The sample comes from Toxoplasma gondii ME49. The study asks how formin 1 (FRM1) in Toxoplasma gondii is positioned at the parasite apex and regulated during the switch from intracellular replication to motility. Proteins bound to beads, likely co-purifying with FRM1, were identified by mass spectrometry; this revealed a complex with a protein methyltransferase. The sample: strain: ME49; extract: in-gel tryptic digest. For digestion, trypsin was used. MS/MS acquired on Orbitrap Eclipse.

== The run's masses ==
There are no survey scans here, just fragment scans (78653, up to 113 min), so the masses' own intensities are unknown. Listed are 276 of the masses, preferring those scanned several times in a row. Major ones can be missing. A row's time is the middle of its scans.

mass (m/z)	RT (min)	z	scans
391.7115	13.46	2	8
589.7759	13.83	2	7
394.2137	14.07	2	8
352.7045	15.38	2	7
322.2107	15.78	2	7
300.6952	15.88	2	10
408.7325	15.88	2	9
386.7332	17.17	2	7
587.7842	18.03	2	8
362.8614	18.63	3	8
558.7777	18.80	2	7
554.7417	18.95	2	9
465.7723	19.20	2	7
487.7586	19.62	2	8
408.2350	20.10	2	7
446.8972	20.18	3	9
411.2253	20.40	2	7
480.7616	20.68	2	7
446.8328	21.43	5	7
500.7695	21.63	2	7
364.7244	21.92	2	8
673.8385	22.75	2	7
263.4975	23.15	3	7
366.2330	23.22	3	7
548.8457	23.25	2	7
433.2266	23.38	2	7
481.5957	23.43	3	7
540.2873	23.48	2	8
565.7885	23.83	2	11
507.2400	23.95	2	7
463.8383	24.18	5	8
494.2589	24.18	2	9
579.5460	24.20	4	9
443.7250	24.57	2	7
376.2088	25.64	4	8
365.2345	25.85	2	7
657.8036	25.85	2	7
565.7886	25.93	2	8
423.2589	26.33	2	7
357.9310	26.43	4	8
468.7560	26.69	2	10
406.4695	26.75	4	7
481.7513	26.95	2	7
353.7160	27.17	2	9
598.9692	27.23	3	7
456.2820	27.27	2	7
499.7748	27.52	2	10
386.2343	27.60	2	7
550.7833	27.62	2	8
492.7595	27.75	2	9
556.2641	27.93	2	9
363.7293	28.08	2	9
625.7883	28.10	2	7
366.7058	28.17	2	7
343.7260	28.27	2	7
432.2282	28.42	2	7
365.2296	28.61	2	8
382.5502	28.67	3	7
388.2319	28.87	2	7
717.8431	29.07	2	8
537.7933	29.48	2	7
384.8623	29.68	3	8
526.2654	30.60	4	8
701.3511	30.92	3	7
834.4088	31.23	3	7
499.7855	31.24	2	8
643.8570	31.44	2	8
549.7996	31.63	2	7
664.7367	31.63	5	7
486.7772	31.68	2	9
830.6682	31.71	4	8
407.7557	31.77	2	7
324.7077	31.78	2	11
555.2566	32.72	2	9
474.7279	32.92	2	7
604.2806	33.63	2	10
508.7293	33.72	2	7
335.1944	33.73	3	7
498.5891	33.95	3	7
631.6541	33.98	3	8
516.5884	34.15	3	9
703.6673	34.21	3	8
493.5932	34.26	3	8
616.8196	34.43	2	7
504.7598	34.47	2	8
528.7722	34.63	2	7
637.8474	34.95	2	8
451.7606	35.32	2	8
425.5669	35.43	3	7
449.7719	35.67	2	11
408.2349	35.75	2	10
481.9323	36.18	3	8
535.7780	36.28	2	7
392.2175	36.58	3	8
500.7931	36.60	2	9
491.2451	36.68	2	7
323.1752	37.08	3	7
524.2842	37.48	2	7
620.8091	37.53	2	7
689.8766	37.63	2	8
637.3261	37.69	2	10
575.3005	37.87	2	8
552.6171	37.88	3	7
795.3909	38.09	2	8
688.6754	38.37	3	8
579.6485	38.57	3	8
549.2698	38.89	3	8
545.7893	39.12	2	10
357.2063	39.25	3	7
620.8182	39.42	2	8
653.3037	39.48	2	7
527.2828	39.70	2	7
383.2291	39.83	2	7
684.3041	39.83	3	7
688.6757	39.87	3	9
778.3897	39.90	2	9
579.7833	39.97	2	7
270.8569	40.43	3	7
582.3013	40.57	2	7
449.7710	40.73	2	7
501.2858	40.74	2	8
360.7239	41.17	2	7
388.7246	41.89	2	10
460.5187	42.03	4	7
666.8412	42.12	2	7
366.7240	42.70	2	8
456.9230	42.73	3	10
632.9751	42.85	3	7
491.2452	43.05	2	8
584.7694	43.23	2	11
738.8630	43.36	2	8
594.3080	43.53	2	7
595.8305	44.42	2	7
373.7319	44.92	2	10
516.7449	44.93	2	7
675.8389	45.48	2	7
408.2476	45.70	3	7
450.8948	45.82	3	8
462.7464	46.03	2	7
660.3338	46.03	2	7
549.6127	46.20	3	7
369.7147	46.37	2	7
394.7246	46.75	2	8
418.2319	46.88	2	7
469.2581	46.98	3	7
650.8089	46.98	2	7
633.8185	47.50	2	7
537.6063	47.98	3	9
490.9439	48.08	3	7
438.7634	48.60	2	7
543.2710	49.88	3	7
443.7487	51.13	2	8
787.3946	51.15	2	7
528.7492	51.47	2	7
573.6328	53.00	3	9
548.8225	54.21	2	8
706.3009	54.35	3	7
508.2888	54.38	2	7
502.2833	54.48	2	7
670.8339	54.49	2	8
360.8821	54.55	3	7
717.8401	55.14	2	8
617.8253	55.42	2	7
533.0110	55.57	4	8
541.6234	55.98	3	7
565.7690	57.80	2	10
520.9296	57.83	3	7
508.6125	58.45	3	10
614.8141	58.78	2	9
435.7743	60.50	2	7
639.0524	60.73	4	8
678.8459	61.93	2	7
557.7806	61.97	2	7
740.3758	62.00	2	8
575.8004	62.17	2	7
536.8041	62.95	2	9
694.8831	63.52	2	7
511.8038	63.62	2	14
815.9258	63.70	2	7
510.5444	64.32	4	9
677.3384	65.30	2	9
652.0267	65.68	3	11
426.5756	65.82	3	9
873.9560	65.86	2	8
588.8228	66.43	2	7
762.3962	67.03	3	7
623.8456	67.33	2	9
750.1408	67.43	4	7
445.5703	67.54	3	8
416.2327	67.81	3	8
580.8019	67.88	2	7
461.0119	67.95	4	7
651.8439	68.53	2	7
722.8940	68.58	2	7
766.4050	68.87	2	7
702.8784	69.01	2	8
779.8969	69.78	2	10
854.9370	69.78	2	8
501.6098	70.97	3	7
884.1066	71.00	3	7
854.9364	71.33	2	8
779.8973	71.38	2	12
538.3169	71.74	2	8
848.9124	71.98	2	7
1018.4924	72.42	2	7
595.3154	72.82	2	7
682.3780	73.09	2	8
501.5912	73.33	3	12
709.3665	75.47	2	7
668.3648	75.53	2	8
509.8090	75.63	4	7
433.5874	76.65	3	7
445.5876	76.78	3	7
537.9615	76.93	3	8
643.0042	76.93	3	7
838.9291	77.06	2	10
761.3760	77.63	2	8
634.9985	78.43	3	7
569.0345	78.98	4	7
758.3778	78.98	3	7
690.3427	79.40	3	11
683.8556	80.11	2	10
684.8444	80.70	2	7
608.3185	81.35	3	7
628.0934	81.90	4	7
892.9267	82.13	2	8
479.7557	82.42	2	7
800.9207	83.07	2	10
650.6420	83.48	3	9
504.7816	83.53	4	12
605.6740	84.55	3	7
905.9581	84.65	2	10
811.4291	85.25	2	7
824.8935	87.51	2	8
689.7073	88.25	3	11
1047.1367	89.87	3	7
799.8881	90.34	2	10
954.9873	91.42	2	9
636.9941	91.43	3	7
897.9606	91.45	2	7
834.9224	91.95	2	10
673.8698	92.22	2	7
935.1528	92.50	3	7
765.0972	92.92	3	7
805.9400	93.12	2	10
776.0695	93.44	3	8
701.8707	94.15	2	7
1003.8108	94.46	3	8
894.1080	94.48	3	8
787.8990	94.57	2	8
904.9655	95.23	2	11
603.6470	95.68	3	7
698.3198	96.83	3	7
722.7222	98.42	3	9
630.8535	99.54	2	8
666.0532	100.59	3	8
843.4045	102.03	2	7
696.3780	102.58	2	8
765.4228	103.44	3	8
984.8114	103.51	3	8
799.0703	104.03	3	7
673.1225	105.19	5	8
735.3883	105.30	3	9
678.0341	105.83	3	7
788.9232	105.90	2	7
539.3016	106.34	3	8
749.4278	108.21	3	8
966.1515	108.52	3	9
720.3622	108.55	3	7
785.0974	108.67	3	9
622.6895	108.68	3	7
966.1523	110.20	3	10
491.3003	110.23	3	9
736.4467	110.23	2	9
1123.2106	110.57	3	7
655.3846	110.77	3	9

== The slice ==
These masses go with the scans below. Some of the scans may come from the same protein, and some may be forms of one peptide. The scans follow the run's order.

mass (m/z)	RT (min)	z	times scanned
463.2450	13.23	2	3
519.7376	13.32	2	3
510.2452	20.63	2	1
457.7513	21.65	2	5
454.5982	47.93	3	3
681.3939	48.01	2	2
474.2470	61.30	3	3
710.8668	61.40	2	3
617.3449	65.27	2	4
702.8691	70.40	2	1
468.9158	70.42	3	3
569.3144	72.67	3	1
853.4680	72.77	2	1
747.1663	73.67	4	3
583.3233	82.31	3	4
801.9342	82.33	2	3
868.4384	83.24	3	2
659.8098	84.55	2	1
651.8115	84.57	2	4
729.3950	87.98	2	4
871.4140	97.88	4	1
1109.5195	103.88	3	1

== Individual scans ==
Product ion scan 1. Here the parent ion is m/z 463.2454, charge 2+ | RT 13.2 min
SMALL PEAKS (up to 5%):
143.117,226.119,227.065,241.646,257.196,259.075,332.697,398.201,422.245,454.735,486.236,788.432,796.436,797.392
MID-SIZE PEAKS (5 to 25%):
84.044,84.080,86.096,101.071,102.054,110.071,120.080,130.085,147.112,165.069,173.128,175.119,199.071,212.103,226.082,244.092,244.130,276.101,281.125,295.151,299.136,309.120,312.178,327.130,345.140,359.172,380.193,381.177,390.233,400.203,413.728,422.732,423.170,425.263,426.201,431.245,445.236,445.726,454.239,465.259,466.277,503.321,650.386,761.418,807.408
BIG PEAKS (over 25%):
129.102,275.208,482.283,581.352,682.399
Explained peaks:
mz,ion
147.112,y1 +K
275.208,y2 +K
390.233,y3 +D
503.321,y4 +I
650.386,y5 +F
276.101,b2 +M[Oxidation]Q
423.170,b3 +F
129.102,y1-H2O
130.085,y1-NH3
257.196,y2-H2O
761.418,y6-NH3
212.103,b2-CH4SO
259.075,b2-NH3
359.172,b3-CH4SO
431.245,p-CH4SO++
454.239,p-H2O++
454.735,p-NH3++
84.044,Q-NH3 immonium
84.080,K-NH3 immonium
86.096,L/I immonium
101.071,Q immonium
120.080,F immonium
Leading candidate: M[Oxidation]QFIDKK
P(correct): 0.99

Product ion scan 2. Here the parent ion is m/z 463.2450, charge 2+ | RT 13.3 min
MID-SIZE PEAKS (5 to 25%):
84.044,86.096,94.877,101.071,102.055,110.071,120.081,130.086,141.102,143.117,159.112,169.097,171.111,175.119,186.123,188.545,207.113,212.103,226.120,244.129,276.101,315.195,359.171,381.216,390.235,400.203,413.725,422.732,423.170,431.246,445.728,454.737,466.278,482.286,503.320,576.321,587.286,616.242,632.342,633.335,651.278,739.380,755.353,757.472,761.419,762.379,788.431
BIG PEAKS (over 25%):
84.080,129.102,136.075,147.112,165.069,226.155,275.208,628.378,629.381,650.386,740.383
The same precursor as scan 1 and at about the same time. Recurring here: scan 1's b2, b3, y1, y2, y3, y4 and y5.
Explained peaks:
mz,ion
147.112,y1 +K
275.208,y2 +K
390.235,y3 +D
503.320,y4 +I
650.386,y5 +F
276.101,b2 +M[Oxidation]Q
423.170,b3 +F
651.278,b5 +ID
129.102,y1-H2O
130.086,y1-NH3
761.419,y6-NH3
381.216,y6-NH3++
212.103,b2-CH4SO
359.171,b3-CH4SO
587.286,b5-CH4SO
431.246,p-CH4SO++
84.044,Q-NH3 immonium
84.080,K-NH3 immonium
86.096,L/I immonium
101.071,Q immonium
120.081,F immonium
Leading candidate: M[Oxidation]QFIDKK
P(correct): 0.99

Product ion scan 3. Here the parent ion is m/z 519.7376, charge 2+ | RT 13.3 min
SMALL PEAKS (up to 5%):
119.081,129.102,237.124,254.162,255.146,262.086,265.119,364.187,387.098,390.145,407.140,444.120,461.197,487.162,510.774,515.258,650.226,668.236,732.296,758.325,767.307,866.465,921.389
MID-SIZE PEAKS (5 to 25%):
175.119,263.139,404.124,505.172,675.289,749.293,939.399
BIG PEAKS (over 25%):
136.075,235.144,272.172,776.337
Explained peaks:
mz,ion
175.119,y1 +R
272.172,y2 +P
515.258,y4 +QD
675.289,y5 +C[Carbamidomethyl]
776.337,y6 +T
939.399,y7 +Y
263.139,b2 +VY
364.187,b3 +T
767.307,b6 +C[Carbamidomethyl]QD
254.162,y2-H2O
255.146,y2-NH3
758.325,y6-H2O
921.389,y7-H2O
461.197,y7-H2O++
749.293,b6-H2O
235.144,a2
237.124,internal YT-CO
262.086,internal TC[Carbamidomethyl]
265.119,internal YT
390.145,internal TC[Carbamidomethyl]Q
404.124,internal C[Carbamidomethyl]QD
505.172,internal TC[Carbamidomethyl]QD
136.075,Y immonium
Leading candidate: VYTC[Carbamidomethyl]QDPR
P(correct): 0.99

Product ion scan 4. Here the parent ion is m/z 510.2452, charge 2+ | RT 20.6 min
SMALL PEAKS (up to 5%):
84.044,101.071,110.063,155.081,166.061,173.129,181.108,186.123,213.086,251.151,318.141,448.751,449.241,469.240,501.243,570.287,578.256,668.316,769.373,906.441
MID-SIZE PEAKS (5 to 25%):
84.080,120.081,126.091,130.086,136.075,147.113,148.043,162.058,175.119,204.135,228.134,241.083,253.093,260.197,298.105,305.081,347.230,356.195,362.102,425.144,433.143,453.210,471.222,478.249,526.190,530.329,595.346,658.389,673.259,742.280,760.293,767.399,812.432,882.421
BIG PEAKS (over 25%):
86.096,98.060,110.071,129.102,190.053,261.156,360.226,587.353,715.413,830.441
Explained peaks:
mz,ion
147.113,y1 +K
260.197,y2 +I
347.230,y3 +S
595.346,y5 +TF
767.399,y7 +GD
882.421,y8 +D
253.093,b2 +HD
425.144,b4 +GD
526.190,b5 +T
673.259,b6 +F
760.293,b7 +S
129.102,y1-H2O
130.086,y1-NH3
742.280,b7-H2O
501.243,p-H2O++
449.241,internal TFSI
84.080,K-NH3 immonium
86.096,L/I immonium
110.071,H immonium
120.081,F immonium
Leading candidate: HDGDTFSIK
P(correct): 0.99

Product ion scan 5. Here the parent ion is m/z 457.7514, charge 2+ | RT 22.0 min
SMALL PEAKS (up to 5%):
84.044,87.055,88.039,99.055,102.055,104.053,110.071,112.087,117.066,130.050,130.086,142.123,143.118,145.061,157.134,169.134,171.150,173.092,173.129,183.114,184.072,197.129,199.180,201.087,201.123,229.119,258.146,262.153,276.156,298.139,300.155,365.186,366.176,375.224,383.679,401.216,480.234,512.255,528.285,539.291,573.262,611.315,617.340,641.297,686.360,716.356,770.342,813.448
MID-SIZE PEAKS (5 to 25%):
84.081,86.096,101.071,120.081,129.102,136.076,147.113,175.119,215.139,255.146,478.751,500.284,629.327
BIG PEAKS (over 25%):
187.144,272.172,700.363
Explained peaks:
mz,ion
175.119,y1 +R
272.172,y2 +P
401.216,y3 +E
500.284,y4 +V
629.327,y5 +E
700.363,y6 +A
813.448,y7 +I
215.139,b2 +TI
255.146,y2-NH3
611.315,y5-H2O
197.129,b2-H2O
187.144,a2
173.092,internal AE-CO
201.087,internal AE
201.123,internal EV-CO
229.119,internal EV
300.155,internal AEV
84.044,E-H2O immonium
86.096,L/I immonium
102.055,E immonium
112.087,R-NH3 immonium
Leading candidate: TIAEVEPR
P(correct): 0.99

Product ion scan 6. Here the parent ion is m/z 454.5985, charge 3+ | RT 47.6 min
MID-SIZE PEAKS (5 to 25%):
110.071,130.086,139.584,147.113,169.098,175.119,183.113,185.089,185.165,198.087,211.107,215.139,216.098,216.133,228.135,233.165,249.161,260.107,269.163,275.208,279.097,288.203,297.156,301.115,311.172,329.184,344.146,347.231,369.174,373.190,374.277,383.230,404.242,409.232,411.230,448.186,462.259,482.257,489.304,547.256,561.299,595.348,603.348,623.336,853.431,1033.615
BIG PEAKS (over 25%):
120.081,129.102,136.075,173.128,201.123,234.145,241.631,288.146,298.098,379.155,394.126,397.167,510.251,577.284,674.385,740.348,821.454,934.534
Explained peaks:
mz,ion
147.113,y1 +K
275.208,y2 +K
374.277,y3 +V
489.304,y4 +D
603.348,y5 +N
674.385,y6 +A
821.454,y7 +F
411.230,y7++
934.534,y8 +L
1033.615,y9 +V
228.135,b2 +LN
329.184,b3 +T
129.102,y1-H2O
130.086,y1-NH3
211.107,b2-NH3
311.172,b3-H2O
301.115,internal AND
448.186,internal FAND
120.081,F immonium
Leading candidate: LNTVLFANDVKK
P(correct): 0.99
Probable co-eluting peptide: HC[Carbamidomethyl]VIIYDDLSK (3+, m/z 454.89): y2 234.145, b2 298.098, y3 347.231, b3 397.167, y4 462.259, b4 510.251, y5 577.284, b5 623.336, y6 740.348, y7 853.431

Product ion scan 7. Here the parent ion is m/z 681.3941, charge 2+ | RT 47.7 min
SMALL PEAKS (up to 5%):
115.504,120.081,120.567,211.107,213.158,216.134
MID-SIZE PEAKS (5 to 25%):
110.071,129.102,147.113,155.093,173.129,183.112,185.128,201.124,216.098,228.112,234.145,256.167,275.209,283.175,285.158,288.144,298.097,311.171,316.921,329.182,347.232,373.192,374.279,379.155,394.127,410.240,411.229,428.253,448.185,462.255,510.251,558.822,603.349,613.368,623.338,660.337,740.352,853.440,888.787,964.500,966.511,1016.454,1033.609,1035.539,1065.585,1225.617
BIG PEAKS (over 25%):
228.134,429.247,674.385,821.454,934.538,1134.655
The same neutral mass as scan 6, in a different charge state and at about the same time. Shared peaks include that scan's y2, y3, y5, y6, y7, y7++, y8 and y9.
Explained peaks:
mz,ion
147.113,y1 +K
275.209,y2 +K
374.279,y3 +V
603.349,y5 +ND
674.385,y6 +A
821.454,y7 +F
411.229,y7++
934.538,y8 +L
1033.609,y9 +V
1134.655,y10 +T
228.134,b2 +LN
329.182,b3 +T
428.253,b4 +V
129.102,y1-H2O
558.822,y10-H2O++
211.107,b2-NH3
311.171,b3-H2O
410.240,b4-H2O
173.129,internal TV-CO
183.112,internal TV-H2O
201.124,internal TV
213.158,internal VL
216.098,internal NT
448.185,internal FAND
120.081,F immonium
Leading candidate: LNTVLFANDVKK
P(correct): 0.99
Probable co-eluting peptide: HC[Carbamidomethyl]VIIYDDLSK (2+, m/z 681.84): y2 234.145, b2 298.097, y3 347.232, y4 462.255, b4 510.251, b5 623.338, y6 740.352, y8 966.511, b8 1016.454, y9 1065.585, y10 1225.617

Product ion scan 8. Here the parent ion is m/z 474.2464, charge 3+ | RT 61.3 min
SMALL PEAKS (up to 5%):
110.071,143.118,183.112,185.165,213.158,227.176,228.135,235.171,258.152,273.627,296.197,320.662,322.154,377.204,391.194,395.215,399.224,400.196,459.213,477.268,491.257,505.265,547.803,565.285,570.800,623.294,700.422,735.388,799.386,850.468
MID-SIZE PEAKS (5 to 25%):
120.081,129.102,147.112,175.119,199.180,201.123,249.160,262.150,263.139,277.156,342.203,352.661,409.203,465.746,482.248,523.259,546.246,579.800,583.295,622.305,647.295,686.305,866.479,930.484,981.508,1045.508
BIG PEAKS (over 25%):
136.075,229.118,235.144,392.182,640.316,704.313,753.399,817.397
Explained peaks:
mz,ion
175.119,y1 +R
322.154,y2 +M[Oxidation]
459.213,y3 +H
546.246,y4 +S
273.627,y4++
647.295,y5 +T
704.313,y6 +G
352.661,y6++
817.397,y7 +L
409.203,y7++
930.484,y8 +L
465.746,y8++
1045.508,y9 +D
523.259,y9++
579.800,y10++ +L
263.139,b2 +VY
395.215,y3-CH4SO
482.248,y4-CH4SO
583.295,y5-CH4SO
640.316,y6-CH4SO
686.305,y6-H2O
320.662,y6-CH4SO++
753.399,y7-CH4SO
799.386,y7-H2O
377.204,y7-CH4SO++
400.196,y7-H2O++
866.479,y8-CH4SO
981.508,y9-CH4SO
491.257,y9-CH4SO++
547.803,y10-CH4SO++
570.800,y10-H2O++
235.144,a2
199.180,internal LL-CO
201.123,internal LD-CO
227.176,internal LL
229.118,internal LD
249.160,internal YL-CO
277.156,internal YL
342.203,internal LDL
392.182,internal YLD
399.224,internal DLLG
505.265,internal YLDL
110.071,H immonium
136.075,Y immonium
Leading candidate: VYLDLLGTSHM[Oxidation]R
P(correct): 0.99

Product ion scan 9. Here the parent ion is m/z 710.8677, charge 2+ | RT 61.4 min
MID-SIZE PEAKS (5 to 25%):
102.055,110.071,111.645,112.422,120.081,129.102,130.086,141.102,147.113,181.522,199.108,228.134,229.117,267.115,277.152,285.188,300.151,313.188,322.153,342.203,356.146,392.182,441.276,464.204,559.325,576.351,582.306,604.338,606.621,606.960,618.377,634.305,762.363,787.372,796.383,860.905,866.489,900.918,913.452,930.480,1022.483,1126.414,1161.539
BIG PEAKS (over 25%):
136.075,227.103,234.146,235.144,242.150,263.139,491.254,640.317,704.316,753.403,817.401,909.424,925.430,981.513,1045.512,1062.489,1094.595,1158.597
The same neutral mass as scan 8, at another charge and at about the same time. Shared peaks include scan 8's b2, y2, y6, y7, y8 and y9.
Explained peaks:
mz,ion
322.153,y2 +M[Oxidation]R
704.316,y6
817.401,y7 +L
930.480,y8 +L
1045.512,y9 +D
1158.597,y10 +L
263.139,b2 +VY
491.254,b4 +LD
604.338,b5 +L
640.317,y6-CH4SO
753.403,y7-CH4SO
866.489,y8-CH4SO
913.452,y8-NH3
981.513,y9-CH4SO
1094.595,y10-CH4SO
235.144,a2
342.203,internal LDL
392.182,internal YLD
110.071,H immonium
136.075,Y immonium
Leading candidate: VYLDLLGTSHM[Oxidation]R
P(correct): 0.99

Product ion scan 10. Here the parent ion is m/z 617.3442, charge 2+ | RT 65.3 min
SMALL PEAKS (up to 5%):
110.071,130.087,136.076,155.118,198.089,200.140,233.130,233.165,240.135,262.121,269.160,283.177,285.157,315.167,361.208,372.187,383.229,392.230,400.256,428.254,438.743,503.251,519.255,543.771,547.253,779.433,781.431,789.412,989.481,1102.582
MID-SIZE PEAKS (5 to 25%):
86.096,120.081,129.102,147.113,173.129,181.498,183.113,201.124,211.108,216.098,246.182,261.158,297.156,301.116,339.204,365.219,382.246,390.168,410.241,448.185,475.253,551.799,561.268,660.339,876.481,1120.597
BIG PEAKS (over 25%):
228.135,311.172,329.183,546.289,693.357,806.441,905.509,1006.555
Relative to scan 7, this peptide measures about 128.10 Da lighter. Shared peaks include scan 7's b2, b3, b4 and y1. Moved by the same mass: scan 7's y3 to 246.182 (y2 here), y5 to 475.253 (y4 here), y6 to 546.289 (y5 here), y7 to 693.357 (y6 here), y8 to 806.441 (y7 here).
Explained peaks:
mz,ion
147.113,y1 +K
246.182,y2 +V
361.208,y3 +D
475.253,y4 +N
546.289,y5 +A
693.357,y6 +F
806.441,y7 +L
905.509,y8 +V
1006.555,y9 +T
1120.597,y10 +N
228.135,b2 +LN
329.183,b3 +T
428.254,b4 +V
129.102,y1-H2O
130.087,y1-NH3
789.412,y7-NH3
1102.582,y10-H2O
551.799,y10-H2O++
211.108,b2-NH3
311.172,b3-H2O
410.241,b4-H2O
200.140,a2
400.256,a4
173.129,internal TV-CO
183.113,internal TV-H2O
198.089,internal NT-H2O
201.124,internal TV
216.098,internal NT
233.165,internal LF-CO
261.158,internal LF
297.156,internal NTV-H2O
301.116,internal AND
315.167,internal NTV
448.185,internal FAND
86.096,L/I immonium
120.081,F immonium
Leading candidate: LNTVLFANDVK
P(correct): 0.99

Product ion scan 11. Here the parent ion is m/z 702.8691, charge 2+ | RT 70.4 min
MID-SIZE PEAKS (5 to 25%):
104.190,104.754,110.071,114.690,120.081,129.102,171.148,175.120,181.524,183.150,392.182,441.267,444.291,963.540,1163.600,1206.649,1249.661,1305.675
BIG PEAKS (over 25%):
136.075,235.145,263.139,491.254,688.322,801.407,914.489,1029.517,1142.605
Compared with scan 8, this peptide measures about 15.99 Da lighter. The peaks in common include scan 8's b2 and y1. Shifted by that mass: that scan's y6 to 688.322, y7 to 801.407, y8 to 914.489, y9 to 1029.517.
Explained peaks:
mz,ion
175.120,y1 +R
688.322,y6
801.407,y7 +L
914.489,y8 +L
1029.517,y9 +D
1142.605,y10 +L
1305.675,y11 +Y
263.139,b2 +VY
491.254,b4 +LD
235.145,a2
392.182,internal YLD
110.071,H immonium
136.075,Y immonium
Leading candidate: VYLDLLGTSHMR
P(correct): 0.99

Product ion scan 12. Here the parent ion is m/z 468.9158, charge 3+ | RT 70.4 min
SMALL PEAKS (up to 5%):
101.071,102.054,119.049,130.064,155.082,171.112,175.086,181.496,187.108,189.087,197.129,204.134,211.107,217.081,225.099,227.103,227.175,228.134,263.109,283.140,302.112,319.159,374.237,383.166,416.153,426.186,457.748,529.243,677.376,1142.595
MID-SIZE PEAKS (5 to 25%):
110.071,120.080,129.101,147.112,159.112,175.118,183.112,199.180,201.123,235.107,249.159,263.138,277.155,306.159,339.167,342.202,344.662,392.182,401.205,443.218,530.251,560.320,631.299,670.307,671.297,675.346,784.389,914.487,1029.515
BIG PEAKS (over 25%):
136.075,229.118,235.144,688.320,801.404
Same neutral mass as scan 11, in a different charge state and at about the same time. The peaks in common include that scan's b2, y1, y6, y7, y8, y9 and y10.
Explained peaks:
mz,ion
175.118,y1 +R
306.159,y2 +M
443.218,y3 +H
530.251,y4 +S
631.299,y5 +T
688.320,y6 +G
344.662,y6++
801.404,y7 +L
401.205,y7++
914.487,y8 +L
457.748,y8++
1029.515,y9 +D
1142.595,y10 +L
263.138,b2 +VY
670.307,y6-H2O
671.297,y6-NH3
235.144,a2
171.112,internal LG
189.087,internal TS
199.180,internal LL-CO
201.123,internal LD-CO
225.099,internal SH
227.175,internal LL
229.118,internal LD
249.159,internal YL-CO
277.155,internal YL
342.202,internal LDL
383.166,internal GTSH
392.182,internal YLD
110.071,H immonium
136.075,Y immonium
Leading candidate: VYLDLLGTSHMR
P(correct): 0.99

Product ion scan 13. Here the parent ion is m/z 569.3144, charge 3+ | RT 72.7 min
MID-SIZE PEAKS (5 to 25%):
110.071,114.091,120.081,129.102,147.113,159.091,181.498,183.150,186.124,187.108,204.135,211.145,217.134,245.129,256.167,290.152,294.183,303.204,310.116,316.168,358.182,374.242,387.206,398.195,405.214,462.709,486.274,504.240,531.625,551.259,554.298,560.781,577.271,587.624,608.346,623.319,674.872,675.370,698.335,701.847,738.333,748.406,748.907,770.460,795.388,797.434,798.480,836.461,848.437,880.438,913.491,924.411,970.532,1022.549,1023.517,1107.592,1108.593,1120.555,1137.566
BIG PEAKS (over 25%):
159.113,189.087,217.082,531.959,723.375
Explained peaks:
mz,ion
147.113,y1 +K
204.135,y2 +G
303.204,y3 +V
374.242,y4 +A
798.480,y8
970.532,y10 +GD
1107.592,y11 +H
554.298,y11++
674.872,y14++ +AAV
748.406,y15++ +F
531.625,y16+++ +P
211.145,b2 +LP
1120.555,b11
560.781,b11++
129.102,y1-H2O
186.124,y2-H2O
187.108,y2-NH3
183.150,a2
290.152,internal FAA
310.116,internal HGD
316.168,internal PFA
387.206,internal PFAA
486.274,internal PFAAV
110.071,H immonium
120.081,F immonium
531.959,y16+++ iso1
675.370,y14++ iso1
748.907,y15++ iso1
1108.593,y11 iso1
Leading candidate: LPFAAVHGDPDLVAVGK
P(correct): 0.99

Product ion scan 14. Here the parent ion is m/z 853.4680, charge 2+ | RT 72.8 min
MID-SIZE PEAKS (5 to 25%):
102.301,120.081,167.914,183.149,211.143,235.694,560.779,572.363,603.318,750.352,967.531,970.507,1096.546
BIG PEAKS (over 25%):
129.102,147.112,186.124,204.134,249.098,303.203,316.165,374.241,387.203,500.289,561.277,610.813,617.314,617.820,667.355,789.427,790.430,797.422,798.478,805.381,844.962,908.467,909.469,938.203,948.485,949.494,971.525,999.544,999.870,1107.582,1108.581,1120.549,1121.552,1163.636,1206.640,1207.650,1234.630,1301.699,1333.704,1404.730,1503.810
Same neutral mass as scan 13, at another charge and at about the same time. The peaks in common include that scan's b11, b11++, y1, y2, y3, y4, y8 and y11.
Explained peaks:
mz,ion
147.112,y1 +K
204.134,y2 +G
303.203,y3 +V
374.241,y4 +A
798.478,y8
970.507,y10 +GD
1107.582,y11 +H
1206.640,y12 +V
211.143,b2 +LP
500.289,b5 +FAA
908.467,b9
1120.549,b11 +PD
560.779,b11++
617.314,b12++ +L
129.102,y1-H2O
186.124,y2-H2O
183.149,a2
844.962,p-NH3++
316.165,internal PFA
387.203,internal PFAA
120.081,F immonium
1207.650,y12 iso1
Leading candidate: LPFAAVHGDPDLVAVGK
P(correct): 0.99

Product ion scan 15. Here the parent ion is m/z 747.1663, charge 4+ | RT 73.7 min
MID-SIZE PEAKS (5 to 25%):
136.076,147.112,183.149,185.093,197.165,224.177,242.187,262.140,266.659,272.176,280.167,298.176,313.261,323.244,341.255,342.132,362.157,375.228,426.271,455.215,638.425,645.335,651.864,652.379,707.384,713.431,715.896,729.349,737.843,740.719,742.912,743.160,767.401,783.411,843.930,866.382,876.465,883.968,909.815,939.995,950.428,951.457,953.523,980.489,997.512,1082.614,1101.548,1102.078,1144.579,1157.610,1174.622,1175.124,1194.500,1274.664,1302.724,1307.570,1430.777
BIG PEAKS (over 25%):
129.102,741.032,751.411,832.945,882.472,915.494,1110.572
Explained peaks:
mz,ion
147.112,y1 +K
262.140,y2 +D
375.228,y3 +I
713.431,y6 +PQL
1082.614,y10
1302.724,y12 +GY
651.864,y12++
1430.777,y13 +Q
715.896,y13++
751.411,y14++ +A
832.945,y15++ +Y
939.995,y17++ +LT
997.512,y18++ +D
1110.572,y20++ +PE
740.719,y20+++
1174.622,y21++ +K
783.411,y21+++
1274.664,y23++ +SI
882.472,y24+++ +P
915.494,y25+++ +V
242.187,b2 +KI
341.255,b3 +V
638.425,b6 +PSI
742.912,b13++
129.102,y1-H2O
707.384,y13-NH3++
1101.548,y20-H2O++
224.177,b2-H2O
323.244,b3-H2O
652.379,b12-H2O++
313.261,a3
185.093,internal PS
280.167,internal PSI-H2O
298.176,internal PSI
342.132,internal PED
426.271,internal PSIK
455.215,internal PEDL
136.076,Y immonium
1175.124,y21++ iso1
Leading candidate: KIVPSIKPEDLTYAQGYGGVRPQLIDK
P(correct): 0.99

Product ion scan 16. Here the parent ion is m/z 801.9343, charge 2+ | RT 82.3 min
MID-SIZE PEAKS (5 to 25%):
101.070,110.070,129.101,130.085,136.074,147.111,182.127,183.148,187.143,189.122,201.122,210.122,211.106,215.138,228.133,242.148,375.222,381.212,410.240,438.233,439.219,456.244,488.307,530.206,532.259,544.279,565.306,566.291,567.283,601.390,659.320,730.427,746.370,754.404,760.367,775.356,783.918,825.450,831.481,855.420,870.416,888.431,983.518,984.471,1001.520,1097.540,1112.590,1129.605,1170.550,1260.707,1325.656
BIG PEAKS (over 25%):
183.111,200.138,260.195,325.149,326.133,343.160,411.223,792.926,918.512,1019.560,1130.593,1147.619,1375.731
Explained peaks:
mz,ion
147.111,y1 +K
260.195,y2 +L
375.222,y3 +D
488.307,y4 +L
601.390,y5 +L
730.427,y6 +E
831.481,y7 +T
918.512,y8 +S
1019.560,y9 +T
1147.619,y10 +Q
1260.707,y11 +I
1375.731,y12 +D
228.133,b2 +QV
343.160,b3 +D
456.244,b4 +I
129.101,y1-H2O
130.085,y1-NH3
1129.605,y10-H2O
1130.593,y10-NH3
565.306,y10-H2O++
210.122,b2-H2O
211.106,b2-NH3
325.149,b3-H2O
326.133,b3-NH3
438.233,b4-H2O
439.219,b4-NH3
566.291,b5-H2O
855.420,b8-H2O
984.471,b9-H2O
1097.540,b10-H2O
1325.656,b12-H2O
101.070,a1
200.138,a2
792.926,p-H2O++
242.148,internal IQ
Leading candidate: QVDIQTSTELLDLK
P(correct): 0.99

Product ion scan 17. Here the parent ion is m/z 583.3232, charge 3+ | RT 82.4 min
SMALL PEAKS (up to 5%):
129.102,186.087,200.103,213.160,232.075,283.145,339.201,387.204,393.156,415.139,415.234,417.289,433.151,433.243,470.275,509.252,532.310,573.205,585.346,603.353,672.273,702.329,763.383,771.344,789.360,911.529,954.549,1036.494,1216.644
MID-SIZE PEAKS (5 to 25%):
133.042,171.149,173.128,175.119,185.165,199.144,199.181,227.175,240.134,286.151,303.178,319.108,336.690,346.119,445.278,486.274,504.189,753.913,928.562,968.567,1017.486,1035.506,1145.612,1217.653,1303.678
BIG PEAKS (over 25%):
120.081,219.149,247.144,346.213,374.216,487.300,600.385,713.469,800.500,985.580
Explained peaks:
mz,ion
175.119,y1 +R
303.178,y2 +Q
374.216,y3 +A
487.300,y4 +L
600.385,y5 +L
713.469,y6 +L
800.500,y7 +S
928.562,y8 +Q
985.580,y9 +G
1145.612,y10 +C[Carbamidomethyl]
1216.644,y11 +A
1303.678,y12 +S
247.144,b2 +FV
346.213,b3 +V
445.278,b4 +V
532.310,b5 +S
603.353,b6 +A
763.383,b7 +C[Carbamidomethyl]
1035.506,b10 +GQS
286.151,y2-NH3
470.275,y4-NH3
911.529,y8-NH3
585.346,b6-H2O
1017.486,b10-H2O
219.149,a2
417.289,a4
171.149,internal VV-CO
186.087,internal GQ
199.144,internal VV
199.181,internal LL-CO
200.103,internal AQ
227.175,internal LL
232.075,internal AC[Carbamidomethyl]
319.108,internal SAC[Carbamidomethyl]
346.119,internal C[Carbamidomethyl]GQ
433.151,internal C[Carbamidomethyl]GQS
120.081,F immonium
133.042,C(cam) immonium
1217.653,y11 iso1
Leading candidate: FVVVSAC[Carbamidomethyl]GQSLLLAQR
P(correct): 0.99

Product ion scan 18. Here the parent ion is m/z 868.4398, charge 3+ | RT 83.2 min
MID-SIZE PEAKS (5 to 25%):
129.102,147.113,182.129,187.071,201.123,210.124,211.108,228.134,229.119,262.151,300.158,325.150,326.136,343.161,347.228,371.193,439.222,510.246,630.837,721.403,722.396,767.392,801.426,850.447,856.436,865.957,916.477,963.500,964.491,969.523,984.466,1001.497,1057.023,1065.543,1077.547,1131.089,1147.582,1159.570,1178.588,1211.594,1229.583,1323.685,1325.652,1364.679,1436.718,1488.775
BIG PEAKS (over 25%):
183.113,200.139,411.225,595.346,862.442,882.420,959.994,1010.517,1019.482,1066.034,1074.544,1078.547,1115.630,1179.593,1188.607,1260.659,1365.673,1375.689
Compared with scan 16, the neutral mass is about 1000.44 Da heavier. The peaks in common include scan 16's b2, b3 and y1. Shifted by that mass: scan 16's y2 to 1260.659 (y11 here), y3 to 1375.689 (y12 here), y4 to 1488.775 (y13 here).
Explained peaks:
mz,ion
147.113,y1 +K
347.228,y3 +SI
595.346,y5 +TF
767.392,y7 +GD
882.420,y8 +D
1019.482,y9 +H
510.246,y9++
1147.582,y10 +K
1260.659,y11 +L
630.837,y11++
1375.689,y12 +D
1488.775,y13 +L
801.426,y14++ +L
865.957,y15++ +E
916.477,y16++ +T
959.994,y17++ +S
1010.517,y18++ +T
1074.544,y19++ +Q
1131.089,y20++ +I
1188.607,y21++ +D
228.134,b2 +QV
343.161,b3 +D
129.102,y1-H2O
1001.497,y18-H2O++
1065.543,y19-H2O++
1066.034,y19-NH3++
1179.593,y21-H2O++
210.124,b2-H2O
211.108,b2-NH3
325.150,b3-H2O
326.136,b3-NH3
439.222,b4-NH3
984.466,b9-H2O
1325.652,b12-H2O
200.139,a2
862.442,p-H2O+++
183.113,internal SI-H2O
201.123,internal SI
229.119,internal DI
Leading candidate: QVDIQTSTELLDLKHDGDTFSIK
P(correct): 0.90

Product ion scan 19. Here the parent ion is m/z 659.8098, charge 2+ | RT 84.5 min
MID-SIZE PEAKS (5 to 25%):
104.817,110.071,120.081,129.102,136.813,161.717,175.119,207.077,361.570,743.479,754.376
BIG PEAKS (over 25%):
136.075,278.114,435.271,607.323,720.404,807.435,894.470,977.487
Explained peaks:
mz,ion
175.119,y1 +R
435.271,y3 +FL
607.323,y5 +GD
720.404,y6 +I
807.435,y7 +S
894.470,y8 +S
278.114,b2 +YN
120.081,F immonium
136.075,Y immonium
Leading candidate: YNM[Oxidation]SSIGDFLR
P(correct): 0.99

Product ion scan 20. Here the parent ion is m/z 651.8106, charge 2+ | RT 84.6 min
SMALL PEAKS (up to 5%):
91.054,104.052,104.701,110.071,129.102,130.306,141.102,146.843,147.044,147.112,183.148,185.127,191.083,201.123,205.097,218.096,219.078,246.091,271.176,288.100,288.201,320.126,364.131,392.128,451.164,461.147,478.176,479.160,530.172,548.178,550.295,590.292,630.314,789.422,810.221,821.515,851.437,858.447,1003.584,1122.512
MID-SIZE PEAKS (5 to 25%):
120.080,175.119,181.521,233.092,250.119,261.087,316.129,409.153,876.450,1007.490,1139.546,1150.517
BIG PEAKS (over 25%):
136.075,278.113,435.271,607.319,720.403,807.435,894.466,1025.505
Relative to scan 19, this peptide measures about 16.00 Da lighter. Shared peaks include that scan's b2, y1, y3, y5, y6, y7 and y8.
Explained peaks:
mz,ion
175.119,y1 +R
288.201,y2 +L
435.271,y3 +F
550.295,y4 +D
607.319,y5 +G
720.403,y6 +I
807.435,y7 +S
894.466,y8 +S
1025.505,y9 +M
1139.546,y10 +N
278.113,b2 +YN
409.153,b3 +M
271.176,y2-NH3
590.292,y5-NH3
789.422,y7-H2O
876.450,y8-H2O
1007.490,y9-H2O
1122.512,y10-NH3
261.087,b2-NH3
392.128,b3-NH3
478.176,b4-H2O
479.160,b4-NH3
250.119,a2
191.083,internal MS-CO
201.123,internal SI
218.096,internal NM-CO
219.078,internal MS
246.091,internal NM
320.126,internal GDF
104.052,M immonium
120.080,F immonium
136.075,Y immonium
Leading candidate: YNMSSIGDFLR
P(correct): 0.99

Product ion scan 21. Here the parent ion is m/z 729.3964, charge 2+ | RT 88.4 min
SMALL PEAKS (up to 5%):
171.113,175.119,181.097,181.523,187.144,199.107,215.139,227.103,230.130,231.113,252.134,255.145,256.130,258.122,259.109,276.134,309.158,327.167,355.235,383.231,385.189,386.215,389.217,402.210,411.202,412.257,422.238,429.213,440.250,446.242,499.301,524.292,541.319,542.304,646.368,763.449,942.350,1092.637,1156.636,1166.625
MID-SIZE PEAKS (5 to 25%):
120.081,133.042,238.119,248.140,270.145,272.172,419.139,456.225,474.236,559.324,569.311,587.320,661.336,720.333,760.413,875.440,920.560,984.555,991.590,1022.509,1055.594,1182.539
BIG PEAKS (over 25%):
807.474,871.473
Explained peaks:
mz,ion
175.119,y1 +R
661.336,y5
871.473,y7 +PL
984.555,y8 +L
1055.594,y9 +A
1156.636,y10 +T
474.236,b5
587.320,b6 +L
807.474,y7-CH4SO
920.560,y8-CH4SO
991.590,y9-CH4SO
1092.637,y10-CH4SO
385.189,b4-H2O
456.225,b5-H2O
569.311,b6-H2O
446.242,a5
559.324,a6
238.119,internal GPT-H2O
252.134,internal PTA-H2O
256.130,internal GPT
270.145,internal PTA
327.167,internal GPTA
383.231,internal PTAL
120.081,F immonium
Leading candidate: FGPTALPLPM[Oxidation]LER
P(correct): 0.99
Probable co-eluting peptide: QFC[Carbamidomethyl]FDNFLNPR (2+, m/z 729.33): y2 272.172, b2 276.134, y3 386.215, y4 499.301, y5 646.368, y6 760.413, y7 875.440, y8 1022.509, y9 1182.539

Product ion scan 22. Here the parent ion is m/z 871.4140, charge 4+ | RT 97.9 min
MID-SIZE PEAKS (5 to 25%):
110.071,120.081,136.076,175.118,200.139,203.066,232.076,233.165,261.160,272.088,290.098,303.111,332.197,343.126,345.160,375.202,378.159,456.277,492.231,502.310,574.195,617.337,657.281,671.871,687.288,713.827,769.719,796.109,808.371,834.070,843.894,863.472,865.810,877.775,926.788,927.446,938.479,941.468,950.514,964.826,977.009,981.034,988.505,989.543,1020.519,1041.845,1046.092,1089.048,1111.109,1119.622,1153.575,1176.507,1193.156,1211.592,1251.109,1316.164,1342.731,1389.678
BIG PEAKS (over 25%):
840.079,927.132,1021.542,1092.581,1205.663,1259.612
Explained peaks:
mz,ion
175.118,y1 +R
502.310,y4 +QAK
617.337,y5 +D
863.472,y7 +FV
950.514,y8 +S
1021.542,y9 +A
1092.581,y10 +A
1205.663,y11 +L
1342.731,y12 +H
671.871,y12++
941.468,y16++
977.009,y17++ +A
1020.519,y18++ +S
1089.048,y19++ +H
1153.575,y20++ +E
1259.612,y22++ +PD
840.079,y22+++
1316.164,y23++ +I
877.775,y23+++
1389.678,y24++ +F
926.788,y24+++
203.066,b2 +SD
290.098,b3 +S
1251.109,y22-NH3++
272.088,b3-H2O
343.126,b4-H2O
574.195,b6-H2O
687.288,b7-H2O
200.139,internal AK
232.076,internal AC[Carbamidomethyl]
233.165,internal IF-CO
261.160,internal IF
303.111,internal AC[Carbamidomethyl]A
332.197,internal AIF
345.160,internal C[Carbamidomethyl]AI
492.231,internal C[Carbamidomethyl]AIF
110.071,H immonium
120.081,F immonium
136.076,Y immonium
Leading candidate: SDSAC[Carbamidomethyl]AIFIPDEHSAVNYYHLAASFVDQAKR
P(correct): 0.99

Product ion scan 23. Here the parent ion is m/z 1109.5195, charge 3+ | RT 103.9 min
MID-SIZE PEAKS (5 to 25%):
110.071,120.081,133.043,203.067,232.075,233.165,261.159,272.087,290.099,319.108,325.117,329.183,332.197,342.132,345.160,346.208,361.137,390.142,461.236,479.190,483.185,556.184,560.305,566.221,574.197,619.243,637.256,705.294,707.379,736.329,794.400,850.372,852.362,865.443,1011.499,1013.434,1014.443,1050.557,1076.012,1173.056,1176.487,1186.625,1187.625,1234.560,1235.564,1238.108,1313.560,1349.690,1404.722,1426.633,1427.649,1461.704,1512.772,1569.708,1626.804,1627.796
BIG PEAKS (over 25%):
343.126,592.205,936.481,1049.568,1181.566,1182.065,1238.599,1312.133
Compared with scan 22, the neutral mass is about 156.09 Da lighter. Shared peaks include that scan's b2 and b3. Shifted by that mass: that scan's y5 to 461.236 (y4 here), y7 to 707.379 (y6 here), y9 to 865.443 (y8 here), y10 to 936.481 (y9 here), y11 to 1049.568 (y10 here).
Explained peaks:
mz,ion
346.208,y3 +QAK
461.236,y4 +D
560.305,y5 +V
707.379,y6 +F
794.400,y7 +S
865.443,y8 +A
936.481,y9 +A
1049.568,y10 +L
1186.625,y11 +H
1349.690,y12 +Y
1512.772,y13 +Y
1626.804,y14 +N
1181.566,y21++
1238.108,y22++ +I
203.067,b2 +SD
290.099,b3 +S
361.137,b4 +A
592.205,b6 +C[Carbamidomethyl]A
705.294,b7 +I
852.362,b8 +F
329.183,y3-NH3
1173.056,y21-NH3++
272.087,b3-H2O
343.126,b4-H2O
574.197,b6-H2O
232.075,internal AC[Carbamidomethyl]
233.165,internal IF-CO
261.159,internal IF
319.108,internal SAC[Carbamidomethyl]
332.197,internal AIF
342.132,internal PDE
345.160,internal C[Carbamidomethyl]AI
479.190,internal PDEH
566.221,internal PDEHS
637.256,internal PDEHSA
110.071,H immonium
120.081,F immonium
133.043,C(cam) immonium
1187.625,y11 iso1
1238.599,y22++ iso1
1627.796,y14 iso1
Leading candidate: SDSAC[Carbamidomethyl]AIFIPDEHSAVNYYHLAASFVDQAK
P(correct): 0.99

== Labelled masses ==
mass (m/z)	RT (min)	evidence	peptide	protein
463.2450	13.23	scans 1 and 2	M[Oxidation]QFIDKK	FAD Malate-dehydrogenase (MDH-FAD) (S8GHC9)
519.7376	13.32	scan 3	VYTC[Carbamidomethyl]QDPR	FAD Malate-dehydrogenase (MDH-FAD) (S8GHC9)
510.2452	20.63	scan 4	HDGDTFSIK	FAD Malate-dehydrogenase (MDH-FAD) (S8GHC9)
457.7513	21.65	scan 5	TIAEVEPR	FAD Malate-dehydrogenase (MDH-FAD) (S8GHC9)
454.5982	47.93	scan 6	LNTVLFANDVKK	FAD Malate-dehydrogenase (MDH-FAD) (S8GHC9)
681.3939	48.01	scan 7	LNTVLFANDVKK	FAD Malate-dehydrogenase (MDH-FAD) (S8GHC9)
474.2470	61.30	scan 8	VYLDLLGTSHM[Oxidation]R	FAD Malate-dehydrogenase (MDH-FAD) (S8GHC9)
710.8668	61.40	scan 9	VYLDLLGTSHM[Oxidation]R	FAD Malate-dehydrogenase (MDH-FAD) (S8GHC9)
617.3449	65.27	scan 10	LNTVLFANDVK	FAD Malate-dehydrogenase (MDH-FAD) (S8GHC9)
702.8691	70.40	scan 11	VYLDLLGTSHMR	FAD Malate-dehydrogenase (MDH-FAD) (S8GHC9)
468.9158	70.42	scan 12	VYLDLLGTSHMR	FAD Malate-dehydrogenase (MDH-FAD) (S8GHC9)
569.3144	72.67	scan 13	LPFAAVHGDPDLVAVGK	FAD Malate-dehydrogenase (MDH-FAD) (S8GHC9)
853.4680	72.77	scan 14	LPFAAVHGDPDLVAVGK	FAD Malate-dehydrogenase (MDH-FAD) (S8GHC9)
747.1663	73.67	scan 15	KIVPSIKPEDLTYAQGYGGVRPQLIDK	FAD Malate-dehydrogenase (MDH-FAD) (S8GHC9)
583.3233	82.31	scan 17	FVVVSAC[Carbamidomethyl]GQSLLLAQR	FAD Malate-dehydrogenase (MDH-FAD) (S8GHC9)
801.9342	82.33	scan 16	QVDIQTSTELLDLK	FAD Malate-dehydrogenase (MDH-FAD) (S8GHC9)
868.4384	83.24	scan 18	QVDIQTSTELLDLKHDGDTFSIK	FAD Malate-dehydrogenase (MDH-FAD) (S8GHC9)
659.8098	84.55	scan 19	YNM[Oxidation]SSIGDFLR	FAD Malate-dehydrogenase (MDH-FAD) (S8GHC9)
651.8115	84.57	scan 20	YNMSSIGDFLR	FAD Malate-dehydrogenase (MDH-FAD) (S8GHC9)
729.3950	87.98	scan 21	FGPTALPLPM[Oxidation]LER	FAD Malate-dehydrogenase (MDH-FAD) (S8GHC9)
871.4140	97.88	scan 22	SDSAC[Carbamidomethyl]AIFIPDEHSAVNYYHLAASFVDQAKR	FAD Malate-dehydrogenase (MDH-FAD) (S8GHC9)
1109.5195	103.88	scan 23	SDSAC[Carbamidomethyl]AIFIPDEHSAVNYYHLAASFVDQAK	FAD Malate-dehydrogenase (MDH-FAD) (S8GHC9)

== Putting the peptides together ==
- Scans 1, 2, 3, 4, 5, 6, 7, 8, 9, 10, 11, 12, 13, 14, 15, 16, 17, 18, 19, 20, 21, 22 and 23: 16 peptides of FAD Malate-dehydrogenase (MDH-FAD) (TGME49_288500, S8GHC9). These scans cover residues 224-238, 249-279, 285-307, 317-332, 359-383, 386-409, 420-431 and 445-482 of its 550 residues.